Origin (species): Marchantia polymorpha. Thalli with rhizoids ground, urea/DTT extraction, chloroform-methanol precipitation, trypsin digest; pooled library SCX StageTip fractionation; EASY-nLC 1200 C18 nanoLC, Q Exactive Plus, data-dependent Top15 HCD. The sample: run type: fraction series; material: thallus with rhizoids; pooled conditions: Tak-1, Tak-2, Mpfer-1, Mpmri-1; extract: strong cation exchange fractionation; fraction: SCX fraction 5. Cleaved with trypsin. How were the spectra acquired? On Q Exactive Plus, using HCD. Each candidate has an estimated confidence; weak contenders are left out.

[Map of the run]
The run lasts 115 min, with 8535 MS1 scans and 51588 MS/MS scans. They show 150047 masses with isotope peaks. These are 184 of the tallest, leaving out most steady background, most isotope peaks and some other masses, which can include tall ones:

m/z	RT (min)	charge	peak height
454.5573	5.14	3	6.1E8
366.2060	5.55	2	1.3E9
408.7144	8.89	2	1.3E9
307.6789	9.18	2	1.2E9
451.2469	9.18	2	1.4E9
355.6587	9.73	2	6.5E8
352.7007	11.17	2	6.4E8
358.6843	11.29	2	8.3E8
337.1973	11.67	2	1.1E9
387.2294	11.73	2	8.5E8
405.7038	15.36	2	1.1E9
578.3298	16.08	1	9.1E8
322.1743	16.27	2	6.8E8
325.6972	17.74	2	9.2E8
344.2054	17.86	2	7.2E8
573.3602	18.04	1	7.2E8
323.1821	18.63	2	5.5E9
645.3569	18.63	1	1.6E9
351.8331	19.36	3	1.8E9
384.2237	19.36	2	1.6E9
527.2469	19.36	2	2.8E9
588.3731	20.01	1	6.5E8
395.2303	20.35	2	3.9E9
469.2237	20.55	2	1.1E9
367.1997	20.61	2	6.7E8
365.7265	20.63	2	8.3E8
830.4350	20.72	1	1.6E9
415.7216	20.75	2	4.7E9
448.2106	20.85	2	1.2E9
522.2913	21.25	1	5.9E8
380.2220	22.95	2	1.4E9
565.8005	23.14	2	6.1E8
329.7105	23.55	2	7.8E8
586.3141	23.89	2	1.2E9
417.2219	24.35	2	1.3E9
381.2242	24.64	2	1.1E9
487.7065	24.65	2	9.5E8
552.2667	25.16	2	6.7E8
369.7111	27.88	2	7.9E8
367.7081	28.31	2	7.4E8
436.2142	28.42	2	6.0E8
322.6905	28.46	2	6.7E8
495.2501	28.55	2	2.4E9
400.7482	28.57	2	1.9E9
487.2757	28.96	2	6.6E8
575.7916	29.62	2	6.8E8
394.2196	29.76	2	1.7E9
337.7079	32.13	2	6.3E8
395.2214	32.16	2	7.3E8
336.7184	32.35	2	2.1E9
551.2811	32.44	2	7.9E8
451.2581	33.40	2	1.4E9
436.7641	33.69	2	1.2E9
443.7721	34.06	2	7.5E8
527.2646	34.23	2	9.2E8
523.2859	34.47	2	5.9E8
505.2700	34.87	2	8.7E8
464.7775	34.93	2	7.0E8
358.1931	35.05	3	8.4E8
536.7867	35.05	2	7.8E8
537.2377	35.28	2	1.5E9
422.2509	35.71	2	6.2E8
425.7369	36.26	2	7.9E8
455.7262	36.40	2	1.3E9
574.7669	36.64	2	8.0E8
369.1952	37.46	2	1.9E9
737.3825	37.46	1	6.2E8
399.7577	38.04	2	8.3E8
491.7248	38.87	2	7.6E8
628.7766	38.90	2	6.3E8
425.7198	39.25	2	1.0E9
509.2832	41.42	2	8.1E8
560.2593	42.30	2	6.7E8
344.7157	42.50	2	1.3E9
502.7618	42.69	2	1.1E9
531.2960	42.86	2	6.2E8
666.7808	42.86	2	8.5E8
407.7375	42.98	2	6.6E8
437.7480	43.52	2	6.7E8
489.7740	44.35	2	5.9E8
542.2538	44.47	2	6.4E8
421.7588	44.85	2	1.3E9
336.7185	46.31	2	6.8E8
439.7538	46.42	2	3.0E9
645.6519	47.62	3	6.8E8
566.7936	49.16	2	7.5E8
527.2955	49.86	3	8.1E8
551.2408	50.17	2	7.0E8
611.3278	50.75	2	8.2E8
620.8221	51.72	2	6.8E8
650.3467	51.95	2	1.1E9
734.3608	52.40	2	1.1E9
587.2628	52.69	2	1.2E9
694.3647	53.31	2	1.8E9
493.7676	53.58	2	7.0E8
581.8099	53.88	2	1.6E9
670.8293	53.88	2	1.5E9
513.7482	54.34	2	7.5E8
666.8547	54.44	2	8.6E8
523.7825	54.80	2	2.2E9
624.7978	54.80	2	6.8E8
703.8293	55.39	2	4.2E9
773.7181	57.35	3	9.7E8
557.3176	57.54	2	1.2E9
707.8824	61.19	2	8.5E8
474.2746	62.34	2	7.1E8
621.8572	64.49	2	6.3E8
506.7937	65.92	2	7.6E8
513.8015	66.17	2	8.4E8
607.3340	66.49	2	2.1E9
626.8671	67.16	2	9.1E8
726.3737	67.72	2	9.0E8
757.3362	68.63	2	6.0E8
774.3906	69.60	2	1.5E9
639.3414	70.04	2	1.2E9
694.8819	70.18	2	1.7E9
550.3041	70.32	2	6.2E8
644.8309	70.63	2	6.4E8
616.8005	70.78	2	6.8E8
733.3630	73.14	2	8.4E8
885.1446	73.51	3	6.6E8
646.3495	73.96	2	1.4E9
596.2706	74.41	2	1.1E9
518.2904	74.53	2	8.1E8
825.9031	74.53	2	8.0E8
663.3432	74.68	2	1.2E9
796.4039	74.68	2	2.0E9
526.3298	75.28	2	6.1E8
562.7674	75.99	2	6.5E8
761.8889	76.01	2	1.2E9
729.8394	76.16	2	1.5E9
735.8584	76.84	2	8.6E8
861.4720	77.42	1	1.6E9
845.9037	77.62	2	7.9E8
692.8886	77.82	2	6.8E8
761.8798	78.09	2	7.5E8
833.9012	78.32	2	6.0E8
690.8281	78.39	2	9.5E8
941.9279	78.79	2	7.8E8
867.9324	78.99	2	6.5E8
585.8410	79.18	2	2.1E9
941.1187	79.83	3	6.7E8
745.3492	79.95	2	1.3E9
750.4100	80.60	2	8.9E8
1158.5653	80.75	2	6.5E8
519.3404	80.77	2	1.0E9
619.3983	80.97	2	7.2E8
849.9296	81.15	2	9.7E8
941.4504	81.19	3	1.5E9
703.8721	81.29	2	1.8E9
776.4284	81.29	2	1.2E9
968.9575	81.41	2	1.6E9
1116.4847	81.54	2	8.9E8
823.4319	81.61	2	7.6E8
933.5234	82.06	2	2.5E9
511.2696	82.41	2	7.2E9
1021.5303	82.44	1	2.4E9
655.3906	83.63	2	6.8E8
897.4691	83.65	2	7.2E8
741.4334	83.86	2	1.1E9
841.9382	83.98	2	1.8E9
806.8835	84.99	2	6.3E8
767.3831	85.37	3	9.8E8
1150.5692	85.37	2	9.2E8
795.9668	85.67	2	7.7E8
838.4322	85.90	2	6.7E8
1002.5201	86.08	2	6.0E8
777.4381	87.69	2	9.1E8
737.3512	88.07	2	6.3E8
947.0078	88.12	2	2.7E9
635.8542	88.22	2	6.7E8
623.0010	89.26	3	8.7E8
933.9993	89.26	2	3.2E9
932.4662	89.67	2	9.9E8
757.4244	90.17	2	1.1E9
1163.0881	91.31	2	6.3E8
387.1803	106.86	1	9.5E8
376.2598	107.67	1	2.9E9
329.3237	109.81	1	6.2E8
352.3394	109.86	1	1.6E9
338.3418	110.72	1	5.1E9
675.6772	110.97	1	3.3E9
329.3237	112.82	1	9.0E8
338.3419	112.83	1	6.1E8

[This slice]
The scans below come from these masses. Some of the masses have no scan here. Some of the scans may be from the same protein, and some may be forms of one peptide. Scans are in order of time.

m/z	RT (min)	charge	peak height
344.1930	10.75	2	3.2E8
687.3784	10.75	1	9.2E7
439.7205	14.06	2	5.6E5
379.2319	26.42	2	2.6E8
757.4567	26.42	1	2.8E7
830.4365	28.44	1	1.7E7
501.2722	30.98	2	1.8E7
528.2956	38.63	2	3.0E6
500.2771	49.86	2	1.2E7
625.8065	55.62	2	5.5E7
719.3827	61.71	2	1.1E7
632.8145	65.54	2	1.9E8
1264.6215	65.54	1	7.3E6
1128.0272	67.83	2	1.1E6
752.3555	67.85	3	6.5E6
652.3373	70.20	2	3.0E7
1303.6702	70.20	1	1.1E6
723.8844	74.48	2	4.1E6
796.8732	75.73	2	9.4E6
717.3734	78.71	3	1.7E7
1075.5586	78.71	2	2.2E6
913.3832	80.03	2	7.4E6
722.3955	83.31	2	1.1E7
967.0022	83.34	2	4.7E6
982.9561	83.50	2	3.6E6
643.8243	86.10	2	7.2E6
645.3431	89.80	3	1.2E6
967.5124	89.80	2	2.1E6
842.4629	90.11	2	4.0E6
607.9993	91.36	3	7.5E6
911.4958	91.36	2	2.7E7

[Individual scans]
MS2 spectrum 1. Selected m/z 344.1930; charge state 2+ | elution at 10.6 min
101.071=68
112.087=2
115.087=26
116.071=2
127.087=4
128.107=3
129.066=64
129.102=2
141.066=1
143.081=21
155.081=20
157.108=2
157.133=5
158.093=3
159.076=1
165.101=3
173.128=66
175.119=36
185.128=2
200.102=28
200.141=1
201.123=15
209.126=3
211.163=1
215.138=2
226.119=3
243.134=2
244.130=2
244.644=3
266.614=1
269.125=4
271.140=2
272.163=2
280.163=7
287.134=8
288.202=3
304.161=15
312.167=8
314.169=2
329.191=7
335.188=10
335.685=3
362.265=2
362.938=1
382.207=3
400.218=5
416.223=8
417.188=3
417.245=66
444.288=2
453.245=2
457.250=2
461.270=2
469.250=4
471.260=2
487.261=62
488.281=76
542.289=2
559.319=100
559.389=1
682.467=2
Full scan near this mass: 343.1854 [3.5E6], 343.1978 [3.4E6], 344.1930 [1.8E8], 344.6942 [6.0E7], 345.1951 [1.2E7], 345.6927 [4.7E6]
Ranking: {"GAAALER": "very high"}
From: Ribosomal protein L13a (AXG93_406s1550, A0A176VC95)
Identified fragments:
- y1 +R, 175.12
- y2 +E, 304.16
- y3 +L, 417.25
- y4 +A, 488.28
- y4^2, 244.64
- y5 +A, 559.32
- y5^2, 280.16
- b2 +GA, 129.07
- b3 +A, 200.10
- b4 +A, 271.14
- y1-H2O, 157.11
- y1-NH3, 158.09
- y2-NH3, 287.13
- y3-NH3, 400.22
- y4-NH3, 471.26
- y5-NH3, 542.29
- a2, 101.07
- prec-H2O^2, 335.19
- internal-AA-CO, 115.09
- internal-AA, 143.08
- internal-AL-CO, 157.13
- internal-AL, 185.13
- internal-LE-CO, 215.14
- internal-LE, 243.13
- internal-ALE, 314.17
- immonium R-NH3, 112.09

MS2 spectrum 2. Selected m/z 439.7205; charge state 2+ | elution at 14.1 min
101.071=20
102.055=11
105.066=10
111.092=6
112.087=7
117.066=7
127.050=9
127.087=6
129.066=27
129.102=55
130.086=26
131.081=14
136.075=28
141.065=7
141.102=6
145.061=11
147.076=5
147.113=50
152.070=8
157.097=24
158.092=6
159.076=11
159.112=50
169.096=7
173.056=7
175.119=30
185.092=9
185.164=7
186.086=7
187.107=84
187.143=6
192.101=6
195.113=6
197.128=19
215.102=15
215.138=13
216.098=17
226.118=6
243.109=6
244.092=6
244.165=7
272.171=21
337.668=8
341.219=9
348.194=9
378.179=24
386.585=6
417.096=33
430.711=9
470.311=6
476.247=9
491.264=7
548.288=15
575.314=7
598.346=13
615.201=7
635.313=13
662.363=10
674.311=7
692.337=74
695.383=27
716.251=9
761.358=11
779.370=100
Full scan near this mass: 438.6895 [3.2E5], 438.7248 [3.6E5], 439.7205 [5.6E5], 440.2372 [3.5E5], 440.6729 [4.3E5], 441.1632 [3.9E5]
Ranking: {"VSGSGLC[+57.0215]AK": "high"}
From: Ribosomal protein L13a (AXG93_406s1550, A0A176VC95)
Identified fragments:
- y1 +K, 147.11
- y3 +C[+57.0215]A, 378.18
- y4 +L, 491.26
- y5 +G, 548.29
- y6 +S, 635.31
- y7 +G, 692.34
- y8 +S, 779.37
- b2 +VS, 187.11
- y1-H2O, 129.10
- y1-NH3, 130.09
- y7-H2O^2, 337.67
- y8-H2O, 761.36
- b2-H2O, 169.10
- b3-H2O, 226.12
- a2, 159.11
- internal-SG-CO, 117.07
- internal-SG-H2O, 127.05
- internal-SG, 145.06

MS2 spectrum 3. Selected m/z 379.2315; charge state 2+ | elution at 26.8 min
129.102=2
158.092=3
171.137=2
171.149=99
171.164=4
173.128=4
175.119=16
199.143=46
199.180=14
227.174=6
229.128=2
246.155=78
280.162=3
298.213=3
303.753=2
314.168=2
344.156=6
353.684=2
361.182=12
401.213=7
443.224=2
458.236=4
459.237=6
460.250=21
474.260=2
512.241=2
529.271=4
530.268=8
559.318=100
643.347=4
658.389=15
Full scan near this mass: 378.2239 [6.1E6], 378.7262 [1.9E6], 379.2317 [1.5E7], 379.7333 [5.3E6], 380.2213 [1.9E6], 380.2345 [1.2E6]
Ranking: {"VVVVDAR": "very high"}
From: Ribosomal protein L13a (AXG93_406s1550, A0A176VC95)
Identified fragments:
- y1 +R, 175.12
- y2 +A, 246.16
- y3 +D, 361.18
- y4 +V, 460.25
- y5 +V, 559.32
- y5^2, 280.16
- y6 +V, 658.39
- b2 +VV, 199.14
- b3 +V, 298.21
- y1-NH3, 158.09
- y2-NH3, 229.13
- y3-NH3, 344.16
- y4-NH3, 443.22
- a2, 171.15
- internal-VVD, 314.17

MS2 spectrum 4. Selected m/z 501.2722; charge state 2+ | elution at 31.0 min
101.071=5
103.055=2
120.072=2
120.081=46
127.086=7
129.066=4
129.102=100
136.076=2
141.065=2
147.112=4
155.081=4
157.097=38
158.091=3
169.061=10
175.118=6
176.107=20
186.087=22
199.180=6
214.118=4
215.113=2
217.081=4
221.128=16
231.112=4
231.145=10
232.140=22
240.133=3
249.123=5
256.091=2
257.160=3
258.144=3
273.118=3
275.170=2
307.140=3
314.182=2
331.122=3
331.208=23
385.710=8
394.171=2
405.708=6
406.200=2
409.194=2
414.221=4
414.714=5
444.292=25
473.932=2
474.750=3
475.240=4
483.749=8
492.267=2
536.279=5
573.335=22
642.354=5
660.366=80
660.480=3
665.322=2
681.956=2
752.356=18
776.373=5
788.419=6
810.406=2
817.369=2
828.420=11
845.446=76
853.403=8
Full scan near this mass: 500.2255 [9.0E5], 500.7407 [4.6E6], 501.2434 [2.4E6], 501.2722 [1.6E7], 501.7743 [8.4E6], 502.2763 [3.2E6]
Ranking: {"GVGQSEIVGR": "very high"}
From: DNA damage-inducible protein 1 (MARPO_0030s0110, A0A2R6X8F1)
Identified fragments:
- y1 +R, 175.12
- y2 +G, 232.14
- y3 +V, 331.21
- y4 +I, 444.29
- y5 +E, 573.34
- y6 +S, 660.37
- y7 +Q, 788.42
- y8 +G, 845.45
- b2 +GV, 157.10
- b3 +G, 214.12
- y1-NH3, 158.09
- y2-NH3, 215.11
- y3-NH3, 314.18
- y6-H2O, 642.35
- y7-H2O^2, 385.71
- y8-NH3, 828.42
- y8-H2O^2, 414.22
- y8-NH3^2, 414.71
- a2, 129.10
- prec-H2O^2, 492.27
- internal-GQ, 186.09
- internal-SE, 217.08
- internal-GQS, 273.12
- immonium Q, 101.07

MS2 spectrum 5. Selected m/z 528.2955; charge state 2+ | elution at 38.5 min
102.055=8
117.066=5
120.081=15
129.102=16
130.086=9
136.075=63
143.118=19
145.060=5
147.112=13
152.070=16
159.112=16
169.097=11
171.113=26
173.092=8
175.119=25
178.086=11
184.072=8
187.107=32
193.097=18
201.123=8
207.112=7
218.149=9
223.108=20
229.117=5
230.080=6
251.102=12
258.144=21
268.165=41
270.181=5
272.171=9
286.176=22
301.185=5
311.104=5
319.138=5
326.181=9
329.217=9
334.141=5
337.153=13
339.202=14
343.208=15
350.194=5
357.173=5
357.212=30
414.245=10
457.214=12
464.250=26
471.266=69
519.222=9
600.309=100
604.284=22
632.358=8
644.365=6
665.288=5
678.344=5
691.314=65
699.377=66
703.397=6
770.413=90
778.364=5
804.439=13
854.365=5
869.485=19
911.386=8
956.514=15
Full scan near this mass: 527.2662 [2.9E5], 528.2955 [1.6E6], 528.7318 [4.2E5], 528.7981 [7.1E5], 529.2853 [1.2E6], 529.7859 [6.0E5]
Ranking: {"VSVAVEGAPAR": "very high"}
From: Plastid lipid-associated protein/fibrillin conserved domain-containing protein (MARPO_0012s0134, A0A2R6XJB0)
Identified fragments:
- y1 +R, 175.12
- y3 +PA, 343.21
- y4 +A, 414.25
- y5 +G, 471.27
- y6 +E, 600.31
- y7 +V, 699.38
- y7^2, 350.19
- y8 +A, 770.41
- y9 +V, 869.49
- y10 +S, 956.51
- b2 +VS, 187.11
- b3 +V, 286.18
- b4 +A, 357.21
- y3-NH3, 326.18
- b2-H2O, 169.10
- b3-H2O, 268.17
- b4-H2O, 339.20
- a2, 159.11
- a4, 329.22
- internal-VA-CO, 143.12
- internal-VA, 171.11
- internal-VE-CO, 201.12
- internal-VE, 229.12
- internal-SVA, 258.14
- internal-VAV, 270.18
- internal-AVEG, 357.17
- immonium E, 102.06

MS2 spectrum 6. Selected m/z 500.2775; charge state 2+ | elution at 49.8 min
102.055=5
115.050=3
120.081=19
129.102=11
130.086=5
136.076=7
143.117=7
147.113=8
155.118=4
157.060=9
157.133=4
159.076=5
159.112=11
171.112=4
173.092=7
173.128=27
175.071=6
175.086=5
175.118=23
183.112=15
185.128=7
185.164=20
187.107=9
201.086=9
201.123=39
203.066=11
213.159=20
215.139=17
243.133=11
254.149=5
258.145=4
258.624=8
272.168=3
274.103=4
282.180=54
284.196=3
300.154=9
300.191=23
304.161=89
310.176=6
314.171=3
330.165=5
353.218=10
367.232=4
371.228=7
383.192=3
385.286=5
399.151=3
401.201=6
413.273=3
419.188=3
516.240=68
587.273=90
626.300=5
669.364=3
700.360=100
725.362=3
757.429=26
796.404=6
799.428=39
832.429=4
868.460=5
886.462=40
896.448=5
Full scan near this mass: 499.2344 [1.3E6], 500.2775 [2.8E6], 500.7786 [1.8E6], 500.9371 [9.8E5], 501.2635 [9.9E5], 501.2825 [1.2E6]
Ranking: {"LSVLAPDER": "very high"}
From: DNA damage-inducible protein 1 (MARPO_0030s0110, A0A2R6X8F1)
Identified fragments:
- y1 +R, 175.12
- y2 +E, 304.16
- y3 +D, 419.19
- y4 +P, 516.24
- y4^2, 258.62
- y5 +A, 587.27
- y6 +L, 700.36
- y7 +V, 799.43
- y8 +S, 886.46
- b2 +LS, 201.12
- b3 +V, 300.19
- b4 +L, 413.27
- b2-H2O, 183.11
- b3-H2O, 282.18
- a2, 173.13
- internal-LA-CO, 157.13
- internal-SV-CO, 159.11
- internal-LA, 185.13
- internal-VL-CO, 185.16
- internal-SV, 187.11
- internal-VL, 213.16
- internal-VLA, 284.20
- internal-SVLA, 371.23
- immonium E, 102.06

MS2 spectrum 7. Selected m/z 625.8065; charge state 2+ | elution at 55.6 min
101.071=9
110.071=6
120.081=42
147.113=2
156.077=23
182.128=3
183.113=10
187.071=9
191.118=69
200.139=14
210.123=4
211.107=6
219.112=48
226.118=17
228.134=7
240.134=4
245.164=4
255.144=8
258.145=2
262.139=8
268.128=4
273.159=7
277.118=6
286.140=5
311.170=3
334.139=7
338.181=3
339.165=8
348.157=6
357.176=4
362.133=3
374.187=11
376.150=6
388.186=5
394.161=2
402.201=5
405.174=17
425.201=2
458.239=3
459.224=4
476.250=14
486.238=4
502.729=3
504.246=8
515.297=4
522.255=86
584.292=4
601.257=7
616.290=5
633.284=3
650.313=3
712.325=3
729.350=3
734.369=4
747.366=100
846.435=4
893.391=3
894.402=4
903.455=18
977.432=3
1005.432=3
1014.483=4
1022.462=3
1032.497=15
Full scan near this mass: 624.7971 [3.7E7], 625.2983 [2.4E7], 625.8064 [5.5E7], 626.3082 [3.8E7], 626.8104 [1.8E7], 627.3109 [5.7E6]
Ranking: {"AFEGVPQPYDK": "very high"}
From: a variant or close relative of Ribosomal protein L13a (AXG93_406s1550, A0A176VC95)
Identified fragments:
- y1 +K, 147.11
- y2 +D, 262.14
- y3 +Y, 425.20
- y4 +P, 522.26
- y5 +Q, 650.31
- y6 +P, 747.37
- y6^2, 374.19
- y7 +V, 846.44
- y8 +G, 903.46
- y9 +E, 1032.50
- b2 +AF, 219.11
- b3 +E, 348.16
- b4 +G, 405.17
- b5 +V, 504.25
- b7 +PQ, 729.35
- y5-NH3, 633.28
- y9-H2O, 1014.48
- b5-H2O, 486.24
- b7-NH3, 712.33
- a2, 191.12
- a5, 476.25
- internal-EG, 187.07
- internal-PQ, 226.12
- internal-EGV-H2O, 268.13
- internal-FE, 277.12
- internal-EGV, 286.14
- internal-FEG, 334.14
- internal-PYD, 376.15
- internal-PQPYD, 601.26
- immonium Q, 101.07
- immonium F, 120.08

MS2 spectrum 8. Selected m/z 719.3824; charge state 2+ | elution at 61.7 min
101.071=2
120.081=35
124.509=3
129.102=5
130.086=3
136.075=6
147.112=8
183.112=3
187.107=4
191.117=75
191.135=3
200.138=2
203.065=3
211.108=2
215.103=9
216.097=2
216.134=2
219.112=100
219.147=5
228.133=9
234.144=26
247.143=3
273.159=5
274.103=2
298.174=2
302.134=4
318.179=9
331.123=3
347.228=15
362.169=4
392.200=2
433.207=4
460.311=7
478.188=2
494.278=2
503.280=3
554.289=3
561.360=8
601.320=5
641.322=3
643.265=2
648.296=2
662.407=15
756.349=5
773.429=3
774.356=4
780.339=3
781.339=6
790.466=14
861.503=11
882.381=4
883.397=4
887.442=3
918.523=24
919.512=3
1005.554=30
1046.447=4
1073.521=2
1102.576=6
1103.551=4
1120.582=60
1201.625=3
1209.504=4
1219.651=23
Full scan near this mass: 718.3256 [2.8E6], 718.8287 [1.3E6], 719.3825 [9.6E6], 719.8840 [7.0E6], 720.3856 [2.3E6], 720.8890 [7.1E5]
Ranking: {"AFVDSGAQTTIISK": "very high"}
From: DNA damage-inducible protein 1 (MARPO_0030s0110, A0A2R6X8F1)
Identified fragments:
- y1 +K, 147.11
- y2 +S, 234.14
- y3 +I, 347.23
- y4 +I, 460.31
- y5 +T, 561.36
- y6 +T, 662.41
- y7 +Q, 790.47
- y8 +A, 861.50
- y9 +G, 918.52
- y10 +S, 1005.55
- y10^2, 503.28
- y11 +D, 1120.58
- y12 +V, 1219.65
- b2 +AF, 219.11
- b3 +V, 318.18
- b4 +D, 433.21
- b7 +SGA, 648.30
- y1-H2O, 129.10
- y1-NH3, 130.09
- y2-H2O, 216.13
- y10-H2O^2, 494.28
- y11-H2O, 1102.58
- y11-NH3, 1103.55
- y12-H2O^2, 601.32
- b11-H2O, 1073.52
- a2, 191.12
- internal-VD-CO, 187.11
- internal-DS, 203.07
- internal-VD, 215.10
- internal-SGA, 216.10
- internal-FV-CO, 219.15
- internal-FV, 247.14
- internal-VDS, 302.13
- internal-DSGA, 331.12
- internal-FVD, 362.17
- immonium Q, 101.07
- immonium F, 120.08

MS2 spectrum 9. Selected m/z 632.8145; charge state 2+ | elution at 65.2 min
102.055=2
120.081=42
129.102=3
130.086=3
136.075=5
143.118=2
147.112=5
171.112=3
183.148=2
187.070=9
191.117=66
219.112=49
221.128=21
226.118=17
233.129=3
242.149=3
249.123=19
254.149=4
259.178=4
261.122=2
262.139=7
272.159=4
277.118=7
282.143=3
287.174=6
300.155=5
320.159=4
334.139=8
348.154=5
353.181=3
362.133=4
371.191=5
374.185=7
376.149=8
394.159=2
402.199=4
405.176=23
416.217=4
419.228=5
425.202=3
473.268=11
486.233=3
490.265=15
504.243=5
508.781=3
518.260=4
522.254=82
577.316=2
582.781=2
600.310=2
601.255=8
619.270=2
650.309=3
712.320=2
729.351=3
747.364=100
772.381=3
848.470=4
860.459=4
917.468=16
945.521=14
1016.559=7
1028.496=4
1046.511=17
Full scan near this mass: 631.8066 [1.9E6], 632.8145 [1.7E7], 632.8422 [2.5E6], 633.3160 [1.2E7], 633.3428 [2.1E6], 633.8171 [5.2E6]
Ranking: {"AFEGIPQPYDK": "very high"}
From: Ribosomal protein L13a (AXG93_406s1550, A0A176VC95)
Identified fragments:
- y1 +K, 147.11
- y2 +D, 262.14
- y3 +Y, 425.20
- y4 +P, 522.25
- y5 +Q, 650.31
- y6 +P, 747.36
- y6^2, 374.19
- y8 +GI, 917.47
- y9 +E, 1046.51
- b2 +AF, 219.11
- b3 +E, 348.15
- b4 +G, 405.18
- b5 +I, 518.26
- y1-H2O, 129.10
- y1-NH3, 130.09
- y4-H2O, 504.24
- y6-H2O, 729.35
- y9-H2O, 1028.50
- a2, 191.12
- a3, 320.16
- a5, 490.27
- internal-GI-CO, 143.12
- internal-GI, 171.11
- internal-EG, 187.07
- internal-PQ, 226.12
- internal-PY-CO, 233.13
- internal-FE-CO, 249.12
- internal-PY, 261.12
- internal-FE, 277.12
- internal-EGI-H2O, 282.14
- internal-EGI, 300.16
- internal-FEG, 334.14
- internal-PYD, 376.15
- internal-PQPY, 486.23
- internal-PQPYD, 601.26
- immonium E, 102.06
- immonium F, 120.08
- immonium Y, 136.08

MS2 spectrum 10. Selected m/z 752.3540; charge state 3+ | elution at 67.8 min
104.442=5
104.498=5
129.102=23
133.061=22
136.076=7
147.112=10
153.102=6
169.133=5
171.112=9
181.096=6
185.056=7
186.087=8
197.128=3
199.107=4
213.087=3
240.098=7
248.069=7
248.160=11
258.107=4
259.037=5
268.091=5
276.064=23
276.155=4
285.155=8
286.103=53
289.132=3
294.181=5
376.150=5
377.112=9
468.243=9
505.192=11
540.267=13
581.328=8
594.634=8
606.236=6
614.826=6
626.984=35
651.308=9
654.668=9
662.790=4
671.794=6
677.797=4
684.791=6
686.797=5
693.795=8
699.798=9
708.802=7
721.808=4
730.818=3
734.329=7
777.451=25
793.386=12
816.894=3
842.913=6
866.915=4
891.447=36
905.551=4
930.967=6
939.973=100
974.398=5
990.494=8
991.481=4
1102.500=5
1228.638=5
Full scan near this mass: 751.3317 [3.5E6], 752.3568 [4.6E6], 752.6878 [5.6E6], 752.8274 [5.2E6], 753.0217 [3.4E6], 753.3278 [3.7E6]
Ranking: {"DC[+57.0215]TPPVGNADYC[+57.0215]KPVLGYTK": "very high"}
From: Peptidase C1A papain C-terminal domain-containing protein (Mp_6g00510, A0AAF6BM32)
Identified fragments:
- y1 +K, 147.11
- y2 +T, 248.16
- y4 +GY, 468.24
- y5 +L, 581.33
- y7 +PV, 777.45
- y8 +K, 905.55
- y10 +YC[+57.0215], 1228.64
- y10^2, 614.83
- y14^2, 793.39
- y15^2 +V, 842.91
- y16^2 +P, 891.45
- y17^2 +P, 939.97
- y17^3, 626.98
- y18^2 +T, 990.49
- b2 +DC[+57.0215], 276.06
- b3 +T, 377.11
- y1-H2O, 129.10
- y17-H2O^2, 930.97
- a2, 248.07
- internal-PV-CO, 169.13
- internal-LG, 171.11
- internal-TP-H2O, 181.10
- internal-NA, 186.09
- internal-PV, 197.13
- internal-TP, 199.11
- internal-C[+57.0215]K, 289.13
- internal-PPV, 294.18
- immonium Y, 136.08

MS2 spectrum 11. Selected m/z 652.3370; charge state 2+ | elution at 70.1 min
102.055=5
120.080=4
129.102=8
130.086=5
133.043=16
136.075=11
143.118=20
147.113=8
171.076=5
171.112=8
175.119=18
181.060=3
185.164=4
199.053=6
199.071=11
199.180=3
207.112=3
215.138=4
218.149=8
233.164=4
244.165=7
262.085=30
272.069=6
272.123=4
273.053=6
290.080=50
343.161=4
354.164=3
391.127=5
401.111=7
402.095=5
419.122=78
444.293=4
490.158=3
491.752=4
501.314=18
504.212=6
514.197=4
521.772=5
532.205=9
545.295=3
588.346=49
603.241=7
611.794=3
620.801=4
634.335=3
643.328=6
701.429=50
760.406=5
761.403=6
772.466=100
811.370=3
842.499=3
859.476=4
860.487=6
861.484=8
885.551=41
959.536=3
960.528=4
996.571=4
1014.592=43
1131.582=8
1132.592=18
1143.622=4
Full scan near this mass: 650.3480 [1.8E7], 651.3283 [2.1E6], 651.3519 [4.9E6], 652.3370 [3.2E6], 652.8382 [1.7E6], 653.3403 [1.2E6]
Ranking: {"C[+57.0215]EEIALSGGLVR": "very high"}
From: Ribosomal protein L13a (AXG93_406s1550, A0A176VC95)
Identified fragments:
- y1 +R, 175.12
- y4 +GLV, 444.29
- y5 +G, 501.31
- y6 +S, 588.35
- y7 +L, 701.43
- y8 +A, 772.47
- y9 +I, 885.55
- y10 +E, 1014.59
- b2 +C[+57.0215]E, 290.08
- b3 +E, 419.12
- b4 +I, 532.21
- b5 +A, 603.24
- b2-H2O, 272.07
- b3-H2O, 401.11
- b4-H2O, 514.20
- a1, 133.04
- a2, 262.09
- a3, 391.13
- a4, 504.21
- prec-H2O^2, 643.33
- internal-GL-CO, 143.12
- internal-GL, 171.11
- immonium E, 102.06

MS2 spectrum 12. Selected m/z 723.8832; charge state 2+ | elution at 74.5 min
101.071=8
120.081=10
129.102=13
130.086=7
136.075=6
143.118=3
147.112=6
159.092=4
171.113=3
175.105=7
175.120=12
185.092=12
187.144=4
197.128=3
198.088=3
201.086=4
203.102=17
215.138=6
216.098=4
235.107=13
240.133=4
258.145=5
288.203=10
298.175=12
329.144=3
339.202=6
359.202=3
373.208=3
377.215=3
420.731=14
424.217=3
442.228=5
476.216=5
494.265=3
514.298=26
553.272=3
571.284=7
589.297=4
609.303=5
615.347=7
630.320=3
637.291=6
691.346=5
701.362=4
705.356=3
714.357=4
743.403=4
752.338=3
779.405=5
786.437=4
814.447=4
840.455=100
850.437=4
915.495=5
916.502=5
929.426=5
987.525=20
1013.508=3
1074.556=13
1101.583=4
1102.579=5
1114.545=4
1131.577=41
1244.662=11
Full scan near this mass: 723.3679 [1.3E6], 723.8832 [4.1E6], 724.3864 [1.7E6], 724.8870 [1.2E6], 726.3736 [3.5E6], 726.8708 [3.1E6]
Ranking: not identified

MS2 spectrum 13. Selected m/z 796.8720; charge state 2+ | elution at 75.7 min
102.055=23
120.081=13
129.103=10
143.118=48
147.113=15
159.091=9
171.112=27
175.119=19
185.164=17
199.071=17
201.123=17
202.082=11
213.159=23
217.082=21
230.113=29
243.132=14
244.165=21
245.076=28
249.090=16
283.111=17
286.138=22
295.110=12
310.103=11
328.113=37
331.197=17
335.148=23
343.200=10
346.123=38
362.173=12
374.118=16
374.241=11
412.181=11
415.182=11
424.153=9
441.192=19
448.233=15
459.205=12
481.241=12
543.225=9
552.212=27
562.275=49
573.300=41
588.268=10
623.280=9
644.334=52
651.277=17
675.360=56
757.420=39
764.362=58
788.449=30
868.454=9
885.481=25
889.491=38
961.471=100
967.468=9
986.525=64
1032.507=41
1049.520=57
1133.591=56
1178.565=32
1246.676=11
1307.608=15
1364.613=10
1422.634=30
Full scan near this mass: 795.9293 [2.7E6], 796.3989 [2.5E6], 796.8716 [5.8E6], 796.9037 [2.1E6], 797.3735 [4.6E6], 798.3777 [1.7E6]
Ranking: {"AVDEEC[+57.0215]TLLNIC[+57.0215]R": "very high"}
From: Peptidase C1A papain C-terminal domain-containing protein (Mp_6g00510, A0AAF6BM32)
Identified fragments:
- y1 +R, 175.12
- y2 +C[+57.0215], 335.15
- y3 +I, 448.23
- y4 +N, 562.28
- y5 +L, 675.36
- y6 +L, 788.45
- y7 +T, 889.49
- y8 +C[+57.0215], 1049.52
- y9 +E, 1178.57
- y10 +E, 1307.61
- y11 +D, 1422.63
- b2 +AV, 171.11
- b3 +D, 286.14
- b4 +E, 415.18
- a2, 143.12
- internal-DEE, 374.12
- immonium E, 102.06
Probably mixed in: ESELFTQLAGGQSPK, charge 2, m/z 796.40; its peaks: y1 147.11, b2 217.08, y2 244.17, y3 331.20, b3 346.12, b4 459.21, y6 573.30, y7 644.33, y8 757.42, y9 885.48, y10 986.53, y11 1133.59, y12 1246.68

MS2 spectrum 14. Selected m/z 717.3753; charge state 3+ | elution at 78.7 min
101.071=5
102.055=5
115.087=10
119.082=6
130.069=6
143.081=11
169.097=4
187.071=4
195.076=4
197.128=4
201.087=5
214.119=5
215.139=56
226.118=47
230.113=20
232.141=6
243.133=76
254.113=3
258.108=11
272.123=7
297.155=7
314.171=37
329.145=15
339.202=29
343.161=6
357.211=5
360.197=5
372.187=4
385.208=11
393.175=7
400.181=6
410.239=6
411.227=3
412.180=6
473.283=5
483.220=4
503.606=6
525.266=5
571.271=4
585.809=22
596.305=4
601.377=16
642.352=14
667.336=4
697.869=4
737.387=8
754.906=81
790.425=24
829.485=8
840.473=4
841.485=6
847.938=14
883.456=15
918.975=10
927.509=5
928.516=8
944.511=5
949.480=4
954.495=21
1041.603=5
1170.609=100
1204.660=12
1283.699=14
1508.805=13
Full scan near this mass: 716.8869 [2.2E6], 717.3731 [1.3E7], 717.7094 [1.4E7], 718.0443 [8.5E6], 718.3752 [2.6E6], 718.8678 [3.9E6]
Ranking: {"LEAAADAPQLPEDLDKLQGR": "very high"}
From: Plastid lipid-associated protein/fibrillin conserved domain-containing protein (MARPO_0012s0134, A0A2R6XJB0)
Identified fragments:
- y2 +GR, 232.14
- y3 +Q, 360.20
- y4 +L, 473.28
- y5 +K, 601.38
- y7 +LD, 829.49
- y8 +D, 944.51
- y10 +PE, 1170.61
- y10^2, 585.81
- y11 +L, 1283.70
- y11^2, 642.35
- y13 +PQ, 1508.81
- y13^2, 754.91
- y14^2 +A, 790.43
- y15^2 +D, 847.94
- y16^2 +A, 883.46
- y17^2 +A, 918.98
- y18^2 +A, 954.50
- b2 +LE, 243.13
- b3 +A, 314.17
- b4 +A, 385.21
- b6 +AD, 571.27
- y12-NH3^2, 697.87
- a2, 215.14
- a4, 357.21
- internal-AA-CO, 115.09
- internal-AA, 143.08
- internal-AP, 169.10
- internal-AD, 187.07
- internal-EA, 201.09
- internal-AAA, 214.12
- internal-PQ, 226.12
- internal-EAA-H2O, 254.11
- internal-AAD, 258.11
- internal-EAA, 272.12
- internal-APQ, 297.16
- internal-AAAD, 329.15
- internal-PQL, 339.20
- internal-EAAA, 343.16
- internal-APQL, 410.24
- internal-DAPQ, 412.18
- immonium Q, 101.07
- immonium E, 102.06

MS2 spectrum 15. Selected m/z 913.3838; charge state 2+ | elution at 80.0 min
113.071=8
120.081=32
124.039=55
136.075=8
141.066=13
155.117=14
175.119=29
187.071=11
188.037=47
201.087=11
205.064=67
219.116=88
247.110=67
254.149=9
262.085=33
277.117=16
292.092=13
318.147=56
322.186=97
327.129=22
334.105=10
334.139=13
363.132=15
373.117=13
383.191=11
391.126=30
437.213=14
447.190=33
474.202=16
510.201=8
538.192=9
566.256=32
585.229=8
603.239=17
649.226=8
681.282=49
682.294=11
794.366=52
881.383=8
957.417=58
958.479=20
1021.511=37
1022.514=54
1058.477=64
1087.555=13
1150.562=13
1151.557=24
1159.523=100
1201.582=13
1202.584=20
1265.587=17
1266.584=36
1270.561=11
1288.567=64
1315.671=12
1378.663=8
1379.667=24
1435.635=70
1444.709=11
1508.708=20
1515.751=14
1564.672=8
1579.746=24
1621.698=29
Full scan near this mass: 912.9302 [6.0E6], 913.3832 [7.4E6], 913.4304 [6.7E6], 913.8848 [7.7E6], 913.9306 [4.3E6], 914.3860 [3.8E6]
Ranking: {"GM[+15.9949]GEFETTYLDEDFR": "very high"}
From: Plastid lipid-associated protein/fibrillin conserved domain-containing protein (MARPO_0012s0134, A0A2R6XJB0)
Identified fragments:
- y1 +R, 175.12
- y2 +F, 322.19
- y3 +D, 437.21
- y4 +E, 566.26
- y5 +D, 681.28
- y6 +L, 794.37
- y8 +TY, 1058.48
- y9 +T, 1159.52
- y10 +E, 1288.57
- y11 +F, 1435.64
- y12 +E, 1564.67
- y13 +G, 1621.70
- b2 +GM[+15.9949], 205.06
- b3 +G, 262.09
- b4 +E, 391.13
- b5 +F, 538.19
- y10-H2O, 1270.56
- b2-CH4SO, 141.07
- b4-CH4SO, 327.13
- b4-H2O, 373.12
- b6-CH4SO, 603.24
- b6-H2O, 649.23
- a4, 363.13
- a5, 510.20
- prec-CH4SO^2, 881.38
- internal-GE, 187.07
- internal-EF, 277.12
- internal-M[+15.9949]GE, 334.11
- internal-GEF, 334.14
- immonium F, 120.08
- immonium Y, 136.08
Probably mixed in: M[+15.9949]VAELDEPLEM[+15.9949]NFVR, charge 2, m/z 912.93; its peaks: b2 247.11, b3 318.15, b4 447.19, y8 1021.51, y10 1265.59, y11 1378.66

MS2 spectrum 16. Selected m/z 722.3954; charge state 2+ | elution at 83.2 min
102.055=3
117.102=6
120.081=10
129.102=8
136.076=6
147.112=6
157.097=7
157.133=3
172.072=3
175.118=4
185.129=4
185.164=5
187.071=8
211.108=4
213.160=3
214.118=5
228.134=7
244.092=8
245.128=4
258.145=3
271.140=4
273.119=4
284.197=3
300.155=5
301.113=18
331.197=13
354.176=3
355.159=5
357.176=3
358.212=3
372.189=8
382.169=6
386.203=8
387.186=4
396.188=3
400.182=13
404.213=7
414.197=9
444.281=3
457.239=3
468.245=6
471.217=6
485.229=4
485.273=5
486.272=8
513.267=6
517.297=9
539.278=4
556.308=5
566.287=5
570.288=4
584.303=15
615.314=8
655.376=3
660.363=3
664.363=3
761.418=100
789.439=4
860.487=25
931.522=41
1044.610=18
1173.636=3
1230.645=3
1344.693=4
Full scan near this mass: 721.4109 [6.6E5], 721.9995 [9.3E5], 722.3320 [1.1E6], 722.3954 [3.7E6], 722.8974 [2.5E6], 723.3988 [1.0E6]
Ranking: {"VGGGEIAVPFLQEK": "very high"}
From: DNA damage-inducible protein 1 (MARPO_0030s0110, A0A2R6X8F1)
Identified fragments:
- y1 +K, 147.11
- y3 +QE, 404.21
- y4 +L, 517.30
- y5 +F, 664.36
- y6 +P, 761.42
- y7 +V, 860.49
- y8 +A, 931.52
- y9 +I, 1044.61
- b2 +VG, 157.10
- b3 +G, 214.12
- b4 +G, 271.14
- b5 +E, 400.18
- b6 +I, 513.27
- b7 +A, 584.30
- y2-H2O, 258.15
- y3-H2O, 386.20
- y3-NH3, 387.19
- b5-H2O, 382.17
- b7-H2O, 566.29
- a2, 129.10
- a5, 372.19
- a6, 485.27
- a7, 556.31
- internal-IA-CO, 157.13
- internal-GGG, 172.07
- internal-IA, 185.13
- internal-GE, 187.07
- internal-GGE, 244.09
- internal-PF, 245.13
- internal-IAV, 284.20
- internal-GEI, 300.16
- internal-GGGE, 301.11
- internal-GGEI, 357.18
- internal-PFL, 358.21
- internal-PFLQ, 486.27
- internal-PFLQE, 615.31
- immonium E, 102.06
- immonium F, 120.08

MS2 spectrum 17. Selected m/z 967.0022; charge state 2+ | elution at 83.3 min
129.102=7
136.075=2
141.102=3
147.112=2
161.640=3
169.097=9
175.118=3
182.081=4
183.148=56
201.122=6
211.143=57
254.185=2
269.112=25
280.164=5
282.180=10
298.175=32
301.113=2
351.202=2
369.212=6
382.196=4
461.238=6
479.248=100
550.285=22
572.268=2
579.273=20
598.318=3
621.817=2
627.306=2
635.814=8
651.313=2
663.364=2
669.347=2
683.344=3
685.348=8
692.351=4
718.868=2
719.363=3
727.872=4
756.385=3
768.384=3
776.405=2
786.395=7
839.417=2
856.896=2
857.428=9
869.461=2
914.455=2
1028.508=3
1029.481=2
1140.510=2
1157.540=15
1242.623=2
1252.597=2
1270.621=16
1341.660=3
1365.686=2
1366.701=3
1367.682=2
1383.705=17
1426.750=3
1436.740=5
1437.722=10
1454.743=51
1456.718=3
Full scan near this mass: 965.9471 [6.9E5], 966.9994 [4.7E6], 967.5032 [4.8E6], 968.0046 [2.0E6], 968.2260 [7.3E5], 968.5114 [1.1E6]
Ranking: {"KADEQLTAGNEILAPISY": "very high"}
From: a variant or close relative of Ribosomal protein L13a (AXG93_406s1550, A0A176VC95)
Identified fragments:
- y1 +Y, 182.08
- y2 +S, 269.11
- y3 +I, 382.20
- y4 +P, 479.25
- y5 +A, 550.29
- y6 +L, 663.36
- b5, 572.27
- b6 +L, 685.35
- b7 +T, 786.40
- b8 +A, 857.43
- b9 +G, 914.46
- b11 +NE, 1157.54
- b11^2, 579.27
- b12 +I, 1270.62
- b12^2, 635.81
- b13 +L, 1383.71
- b13^2, 692.35
- b14 +A, 1454.74
- b14^2, 727.87
- b15^2 +P, 776.41
- y4-H2O, 461.24
- b7-H2O, 768.38
- b8-H2O, 839.42
- b11-NH3, 1140.51
- b12-NH3^2, 627.31
- b13-H2O, 1365.69
- b13-H2O^2, 683.34
- b14-H2O, 1436.74
- b14-NH3, 1437.72
- b14-H2O^2, 718.87
- b14-NH3^2, 719.36
- a12, 1242.62
- a14, 1426.75
- internal-AP-CO, 141.10
- internal-AP, 169.10
- internal-PI-CO, 183.15
- internal-IS, 201.12
- internal-PI, 211.14
- internal-PIS-H2O, 280.16
- internal-LAP, 282.18
- internal-PIS, 298.18
- internal-GNE, 301.11
- internal-APIS, 369.21
- immonium Y, 136.08
- b13-H2O M+1, 1366.70

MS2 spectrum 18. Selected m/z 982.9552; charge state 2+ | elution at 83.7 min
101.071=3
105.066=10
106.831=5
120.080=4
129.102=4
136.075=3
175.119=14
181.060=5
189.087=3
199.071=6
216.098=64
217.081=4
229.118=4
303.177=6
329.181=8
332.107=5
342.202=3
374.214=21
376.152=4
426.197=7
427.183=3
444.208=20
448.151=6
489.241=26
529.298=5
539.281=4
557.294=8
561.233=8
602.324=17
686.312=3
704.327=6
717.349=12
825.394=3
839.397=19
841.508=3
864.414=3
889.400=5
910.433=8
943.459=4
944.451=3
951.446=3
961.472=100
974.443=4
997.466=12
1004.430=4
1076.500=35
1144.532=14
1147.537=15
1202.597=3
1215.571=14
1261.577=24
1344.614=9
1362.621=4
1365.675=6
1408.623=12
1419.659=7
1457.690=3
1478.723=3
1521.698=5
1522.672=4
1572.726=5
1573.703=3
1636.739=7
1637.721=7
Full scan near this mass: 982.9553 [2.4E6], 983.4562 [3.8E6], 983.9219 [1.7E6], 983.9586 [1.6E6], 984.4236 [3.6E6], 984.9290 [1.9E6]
Ranking: {"SQIDLM[+15.9949]NADPFDIDAQR": "very high"}
From: DNA damage-inducible protein 1 (MARPO_0030s0110, A0A2R6X8F1)
Identified fragments:
- y1 +R, 175.12
- y2 +Q, 303.18
- y3 +A, 374.21
- y4 +D, 489.24
- y5 +I, 602.32
- y6 +D, 717.35
- y7 +F, 864.41
- y8 +P, 961.47
- y9 +D, 1076.50
- y10 +A, 1147.54
- y11 +N, 1261.58
- y12 +M[+15.9949], 1408.62
- y13 +L, 1521.70
- b2 +SQ, 216.10
- b3 +I, 329.18
- b4 +D, 444.21
- b5 +L, 557.29
- b6 +M[+15.9949], 704.33
- b8 +NA, 889.40
- b9 +D, 1004.43
- y8-H2O, 943.46
- y8-NH3, 944.45
- y12-CH4SO, 1344.61
- y14-CH4SO, 1572.73
- b2-NH3, 199.07
- b4-H2O, 426.20
- b4-NH3, 427.18
- b5-H2O, 539.28
- b6-H2O, 686.31
- a5, 529.30
- prec-NH3^2, 974.44
- internal-ID, 229.12
- internal-IDL, 342.20
- internal-DLM[+15.9949], 376.15
- internal-M[+15.9949]NAD, 448.15
- immonium Q, 101.07
- immonium F, 120.08

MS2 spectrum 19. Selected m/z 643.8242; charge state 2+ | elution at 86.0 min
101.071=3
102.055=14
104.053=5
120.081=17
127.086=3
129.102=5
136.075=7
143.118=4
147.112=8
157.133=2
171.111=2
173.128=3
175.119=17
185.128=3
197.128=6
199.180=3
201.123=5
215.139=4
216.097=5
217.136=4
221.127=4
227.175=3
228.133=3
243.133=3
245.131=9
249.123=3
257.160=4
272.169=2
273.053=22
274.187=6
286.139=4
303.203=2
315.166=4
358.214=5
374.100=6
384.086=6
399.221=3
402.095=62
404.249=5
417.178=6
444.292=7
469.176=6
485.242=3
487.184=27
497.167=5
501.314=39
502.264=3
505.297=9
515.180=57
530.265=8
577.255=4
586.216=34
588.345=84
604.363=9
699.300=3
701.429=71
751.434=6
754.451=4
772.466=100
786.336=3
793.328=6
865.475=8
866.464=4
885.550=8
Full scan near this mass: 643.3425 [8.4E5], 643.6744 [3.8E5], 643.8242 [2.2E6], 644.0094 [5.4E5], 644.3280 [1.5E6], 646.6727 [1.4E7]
Relative to scan 11, the neutral mass is about 17.03 Da lighter. The peaks in common include that scan's y1, y4, y5, y6, y7, y8 and y9. Shifted by that mass: that scan's b2 to 273.05, b3 to 402.10, b4 to 515.18, b5 to 586.22.
Ranking: {"C[+39.9949]EEIALSGGLVR": "moderate"}
From: Ribosomal protein L13a (AXG93_406s1550, A0A176VC95), if the peptide is right
Identified fragments:
- y1 +R, 175.12
- y2 +V, 274.19
- y4 +GL, 444.29
- y5 +G, 501.31
- y6 +S, 588.35
- y7 +L, 701.43
- y8 +A, 772.47
- y9 +I, 885.55
- b2 +C[+39.9949]E, 273.05
- b3 +E, 402.10
- b4 +I, 515.18
- b5 +A, 586.22
- b6 +L, 699.30
- b7 +S, 786.34
- y2-NH3, 257.16
- y8-H2O, 754.45
- b3-H2O, 384.09
- b4-H2O, 497.17
- a3, 374.10
- a4, 487.18
- internal-GL-CO, 143.12
- internal-IA-CO, 157.13
- internal-GL, 171.11
- internal-LS-CO, 173.13
- internal-IA, 185.13
- internal-LS, 201.12
- internal-EI-CO, 215.14
- internal-GGL, 228.13
- internal-EI, 243.13
- internal-LSGG, 315.17
- immonium E, 102.06

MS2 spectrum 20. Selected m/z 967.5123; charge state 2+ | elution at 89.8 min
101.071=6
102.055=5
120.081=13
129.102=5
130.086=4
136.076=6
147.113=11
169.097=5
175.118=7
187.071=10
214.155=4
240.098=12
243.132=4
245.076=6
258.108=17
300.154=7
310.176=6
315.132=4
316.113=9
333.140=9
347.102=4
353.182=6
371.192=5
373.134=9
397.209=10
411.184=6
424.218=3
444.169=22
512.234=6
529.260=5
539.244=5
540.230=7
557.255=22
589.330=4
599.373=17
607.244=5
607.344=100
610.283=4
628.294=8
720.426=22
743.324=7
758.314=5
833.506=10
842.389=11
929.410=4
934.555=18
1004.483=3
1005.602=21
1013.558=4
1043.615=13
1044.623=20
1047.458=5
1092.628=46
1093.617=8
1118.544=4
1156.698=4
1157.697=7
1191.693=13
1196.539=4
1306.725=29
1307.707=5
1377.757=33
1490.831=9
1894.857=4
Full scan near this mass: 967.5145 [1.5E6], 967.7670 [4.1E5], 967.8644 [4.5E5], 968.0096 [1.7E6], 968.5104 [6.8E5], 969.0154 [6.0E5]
Ranking: {"ADEQLADVSATLLPLSYK": "very high"}
From: Ribosomal protein L13a (AXG93_406s1550, A0A176VC95)
Identified fragments:
- y1 +K, 147.11
- y2 +Y, 310.18
- y3 +S, 397.21
- y5 +PL, 607.34
- y6 +L, 720.43
- y7 +L, 833.51
- y8 +T, 934.56
- y9 +A, 1005.60
- y10 +S, 1092.63
- y11 +V, 1191.69
- y12 +D, 1306.73
- y13 +A, 1377.76
- y14 +L, 1490.83
- b2 +AD, 187.07
- b3 +E, 316.11
- b4 +Q, 444.17
- b5 +L, 557.26
- b6 +A, 628.29
- b7 +D, 743.32
- b8 +V, 842.39
- b9 +S, 929.41
- y1-H2O, 129.10
- y1-NH3, 130.09
- y5-H2O, 589.33
- b5-H2O, 539.24
- b5-NH3, 540.23
- b6-H2O, 610.28
- a5, 529.26
- internal-EQ-H2O, 240.10
- internal-DE, 245.08
- internal-EQ, 258.11
- internal-LAD, 300.15
- internal-EQL-H2O, 353.18
- internal-EQL, 371.19
- internal-DEQ, 373.13
- immonium Q, 101.07
- immonium E, 102.06
- immonium Y, 136.08

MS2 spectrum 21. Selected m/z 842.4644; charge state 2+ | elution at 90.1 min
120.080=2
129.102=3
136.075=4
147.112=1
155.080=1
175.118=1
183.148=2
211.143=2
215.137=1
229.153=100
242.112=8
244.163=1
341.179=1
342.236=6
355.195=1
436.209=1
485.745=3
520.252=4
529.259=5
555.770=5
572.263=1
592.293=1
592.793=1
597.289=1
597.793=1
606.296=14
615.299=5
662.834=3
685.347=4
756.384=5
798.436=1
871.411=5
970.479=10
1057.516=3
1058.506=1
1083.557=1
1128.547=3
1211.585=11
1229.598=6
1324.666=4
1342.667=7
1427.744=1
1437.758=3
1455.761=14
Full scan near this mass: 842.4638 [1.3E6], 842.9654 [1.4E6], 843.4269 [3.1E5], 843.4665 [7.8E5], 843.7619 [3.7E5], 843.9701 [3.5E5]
Ranking: {"KADEQLADVSATLLPL": "very high"}
From: Ribosomal protein L13a (AXG93_406s1550, A0A176VC95)
Identified fragments:
- y2 +PL, 229.15
- y3 +L, 342.24
- b5, 572.26
- b6 +L, 685.35
- b7 +A, 756.38
- b8 +D, 871.41
- b8^2, 436.21
- b9 +V, 970.48
- b9^2, 485.75
- b10 +S, 1057.52
- b10^2, 529.26
- b11 +A, 1128.55
- b12 +T, 1229.60
- b12^2, 615.30
- b13 +L, 1342.67
- b14 +L, 1455.76
- y2-H2O, 211.14
- b10-H2O^2, 520.25
- b11-H2O^2, 555.77
- b12-H2O, 1211.59
- b12-H2O^2, 606.30
- b13-H2O, 1324.67
- b13-H2O^2, 662.83
- b14-H2O, 1437.76
- internal-TL, 215.14

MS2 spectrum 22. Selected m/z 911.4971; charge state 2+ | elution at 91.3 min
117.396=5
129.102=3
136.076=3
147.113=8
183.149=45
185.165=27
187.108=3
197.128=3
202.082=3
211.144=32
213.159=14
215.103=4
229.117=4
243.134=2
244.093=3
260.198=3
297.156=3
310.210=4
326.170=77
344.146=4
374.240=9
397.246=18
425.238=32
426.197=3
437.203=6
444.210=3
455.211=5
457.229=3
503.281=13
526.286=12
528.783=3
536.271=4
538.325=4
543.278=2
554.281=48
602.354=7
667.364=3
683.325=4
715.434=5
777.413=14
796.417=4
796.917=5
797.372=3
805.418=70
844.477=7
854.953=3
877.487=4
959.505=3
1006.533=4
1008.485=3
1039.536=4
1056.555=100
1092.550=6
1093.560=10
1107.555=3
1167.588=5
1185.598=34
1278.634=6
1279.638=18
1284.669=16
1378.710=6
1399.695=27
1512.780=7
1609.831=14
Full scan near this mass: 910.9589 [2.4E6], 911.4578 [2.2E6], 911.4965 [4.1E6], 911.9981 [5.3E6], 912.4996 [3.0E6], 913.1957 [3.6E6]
Ranking: {"IVPLDVEPDELVENLK": "very high"}
From: DNA damage-inducible protein 1 (MARPO_0030s0110, A0A2R6X8F1)
Identified fragments:
- y1 +K, 147.11
- y2 +L, 260.20
- y3 +N, 374.24
- y4 +E, 503.28
- y5 +V, 602.35
- y6 +L, 715.43
- y7 +E, 844.48
- y8 +D, 959.51
- y9 +P, 1056.56
- y9^2, 528.78
- y10 +E, 1185.60
- y11 +V, 1284.67
- y12 +D, 1399.70
- y13 +L, 1512.78
- y14 +P, 1609.83
- y14^2, 805.42
- y15^2 +V, 854.95
- b2 +IV, 213.16
- b3 +P, 310.21
- b5 +LD, 538.33
- b10, 1107.56
- y1-H2O, 129.10
- y9-NH3, 1039.54
- y10-H2O, 1167.59
- y14-H2O^2, 796.42
- a2, 185.17
- internal-PL-CO, 183.15
- internal-DV-CO, 187.11
- internal-VP, 197.13
- internal-PL, 211.14
- internal-DV, 215.10
- internal-LD, 229.12
- internal-EL, 243.13
- internal-EN, 244.09
- internal-PLD, 326.17
- internal-DVE, 344.15
- internal-VPLD, 425.24
- internal-PDEL, 455.21
- internal-LDVE, 457.23
- internal-PLDVE, 554.28
- internal-PDELVE, 683.33
- y14-H2O^2 M+1, 796.92

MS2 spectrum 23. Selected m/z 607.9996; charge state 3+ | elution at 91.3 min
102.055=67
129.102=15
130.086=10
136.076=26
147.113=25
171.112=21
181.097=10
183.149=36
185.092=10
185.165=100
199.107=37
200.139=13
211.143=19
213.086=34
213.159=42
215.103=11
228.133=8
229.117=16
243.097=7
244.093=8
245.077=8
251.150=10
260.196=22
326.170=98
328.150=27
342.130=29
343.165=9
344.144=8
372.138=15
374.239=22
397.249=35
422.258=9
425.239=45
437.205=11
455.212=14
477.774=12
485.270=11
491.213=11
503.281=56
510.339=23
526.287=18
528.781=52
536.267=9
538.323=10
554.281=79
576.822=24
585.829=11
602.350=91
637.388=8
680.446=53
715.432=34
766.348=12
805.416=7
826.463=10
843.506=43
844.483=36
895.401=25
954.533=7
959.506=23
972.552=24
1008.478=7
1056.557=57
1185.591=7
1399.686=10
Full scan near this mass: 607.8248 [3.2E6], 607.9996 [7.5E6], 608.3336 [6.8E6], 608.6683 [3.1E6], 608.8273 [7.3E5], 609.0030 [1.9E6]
Same neutral mass as scan 22, in a different charge state and at about the same time. The peaks in common include that scan's y6, y7, y8, y9, y9^2, y10, y12 and y14^2.
Ranking: {"IVPLDVEPDELVENLK": "very high"}
From: DNA damage-inducible protein 1 (MARPO_0030s0110, A0A2R6X8F1)
Identified fragments:
- y1 +K, 147.11
- y2 +L, 260.20
- y3 +N, 374.24
- y4 +E, 503.28
- y5 +V, 602.35
- y6 +L, 715.43
- y7 +E, 844.48
- y8 +D, 959.51
- y9 +P, 1056.56
- y9^2, 528.78
- y10 +E, 1185.59
- y12 +DV, 1399.69
- y14^2 +PL, 805.42
- b2 +IV, 213.16
- b5 +PLD, 538.32
- b6 +V, 637.39
- y1-H2O, 129.10
- y1-NH3, 130.09
- y4-H2O, 485.27
- y7-H2O, 826.46
- a2, 185.17
- internal-PLD, 326.17
- internal-EPD, 342.13
- internal-DVE, 344.14
- internal-VPLD, 425.24
- internal-PDEL, 455.21
- internal-PLDVE, 554.28
- immonium E, 102.06

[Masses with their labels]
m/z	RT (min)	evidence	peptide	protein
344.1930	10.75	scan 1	GAAALER	Ribosomal protein L13a (A0A176VC95)
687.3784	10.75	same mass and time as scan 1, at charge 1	GAAALER	Ribosomal protein L13a (A0A176VC95)
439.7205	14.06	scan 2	VSGSGLC[+57.0215]AK	Ribosomal protein L13a (A0A176VC95)
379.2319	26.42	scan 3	VVVVDAR	Ribosomal protein L13a (A0A176VC95)
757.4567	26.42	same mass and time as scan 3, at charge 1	VVVVDAR	Ribosomal protein L13a (A0A176VC95)
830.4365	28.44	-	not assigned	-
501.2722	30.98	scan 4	GVGQSEIVGR	DNA damage-inducible protein 1 (A0A2R6X8F1)
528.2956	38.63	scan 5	VSVAVEGAPAR	Plastid lipid-associated protein/fibrillin conserved domain-containing protein (A0A2R6XJB0)
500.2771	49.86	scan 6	LSVLAPDER	DNA damage-inducible protein 1 (A0A2R6X8F1)
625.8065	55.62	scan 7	AFEGVPQPYDK	a variant or close relative of Ribosomal protein L13a (A0A176VC95)
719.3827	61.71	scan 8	AFVDSGAQTTIISK	DNA damage-inducible protein 1 (A0A2R6X8F1)
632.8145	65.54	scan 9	AFEGIPQPYDK	Ribosomal protein L13a (A0A176VC95)
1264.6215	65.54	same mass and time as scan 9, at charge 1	AFEGIPQPYDK	Ribosomal protein L13a (A0A176VC95)
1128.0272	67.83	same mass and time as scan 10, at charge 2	DC[+57.0215]TPPVGNADYC[+57.0215]KPVLGYTK	Peptidase C1A papain C-terminal domain-containing protein (A0AAF6BM32)
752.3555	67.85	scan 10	DC[+57.0215]TPPVGNADYC[+57.0215]KPVLGYTK	Peptidase C1A papain C-terminal domain-containing protein (A0AAF6BM32)
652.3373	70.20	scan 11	C[+57.0215]EEIALSGGLVR	Ribosomal protein L13a (A0A176VC95)
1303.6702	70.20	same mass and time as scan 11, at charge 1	C[+57.0215]EEIALSGGLVR	Ribosomal protein L13a (A0A176VC95)
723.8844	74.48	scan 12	not assigned	-
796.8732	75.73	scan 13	AVDEEC[+57.0215]TLLNIC[+57.0215]R	Peptidase C1A papain C-terminal domain-containing protein (A0AAF6BM32)
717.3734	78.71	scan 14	LEAAADAPQLPEDLDKLQGR	Plastid lipid-associated protein/fibrillin conserved domain-containing protein (A0A2R6XJB0)
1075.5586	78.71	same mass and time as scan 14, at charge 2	LEAAADAPQLPEDLDKLQGR	Plastid lipid-associated protein/fibrillin conserved domain-containing protein (A0A2R6XJB0)
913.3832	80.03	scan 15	GM[+15.9949]GEFETTYLDEDFR	Plastid lipid-associated protein/fibrillin conserved domain-containing protein (A0A2R6XJB0)
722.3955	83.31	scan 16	VGGGEIAVPFLQEK	DNA damage-inducible protein 1 (A0A2R6X8F1)
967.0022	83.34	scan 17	KADEQLTAGNEILAPISY	a variant or close relative of Ribosomal protein L13a (A0A176VC95)
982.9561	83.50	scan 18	SQIDLM[+15.9949]NADPFDIDAQR	DNA damage-inducible protein 1 (A0A2R6X8F1)
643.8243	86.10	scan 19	C[+39.9949]EEIALSGGLVR (uncertain)	Ribosomal protein L13a (A0A176VC95), if the peptide is right
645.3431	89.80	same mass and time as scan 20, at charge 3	ADEQLADVSATLLPLSYK	Ribosomal protein L13a (A0A176VC95)
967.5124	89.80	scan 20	ADEQLADVSATLLPLSYK	Ribosomal protein L13a (A0A176VC95)
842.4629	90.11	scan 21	KADEQLADVSATLLPL	Ribosomal protein L13a (A0A176VC95)
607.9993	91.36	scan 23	IVPLDVEPDELVENLK	DNA damage-inducible protein 1 (A0A2R6X8F1)
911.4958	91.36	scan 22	IVPLDVEPDELVENLK	DNA damage-inducible protein 1 (A0A2R6X8F1)

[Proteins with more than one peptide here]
- Scans 1, 2, 3, 7, 9, 11, 17, 20 and 21: 9 peptides of Ribosomal protein L13a (AXG93_406s1550, A0A176VC95) or of its close relatives. Scan 19 may belong here too.
- Scans 4, 6, 8, 16, 18, 22 and 23: 6 peptides of DNA damage-inducible protein 1 (MARPO_0030s0110, A0A2R6X8F1). These scans cover residues 3-27, 152-168, 213-226, 248-257 and 307-320 of its 426 residues.
- Scans 5, 14 and 15: 3 peptides of Plastid lipid-associated protein/fibrillin conserved domain-containing protein (MARPO_0012s0134, A0A2R6XJB0). These scans cover residues 70-80, 118-137 and 253-267 of its 282 residues.
- Scans 10 and 13: 2 peptides of Peptidase C1A papain C-terminal domain-containing protein (Mp_6g00510, A0AAF6BM32). These scans cover residues 195-227 of its 346 residues.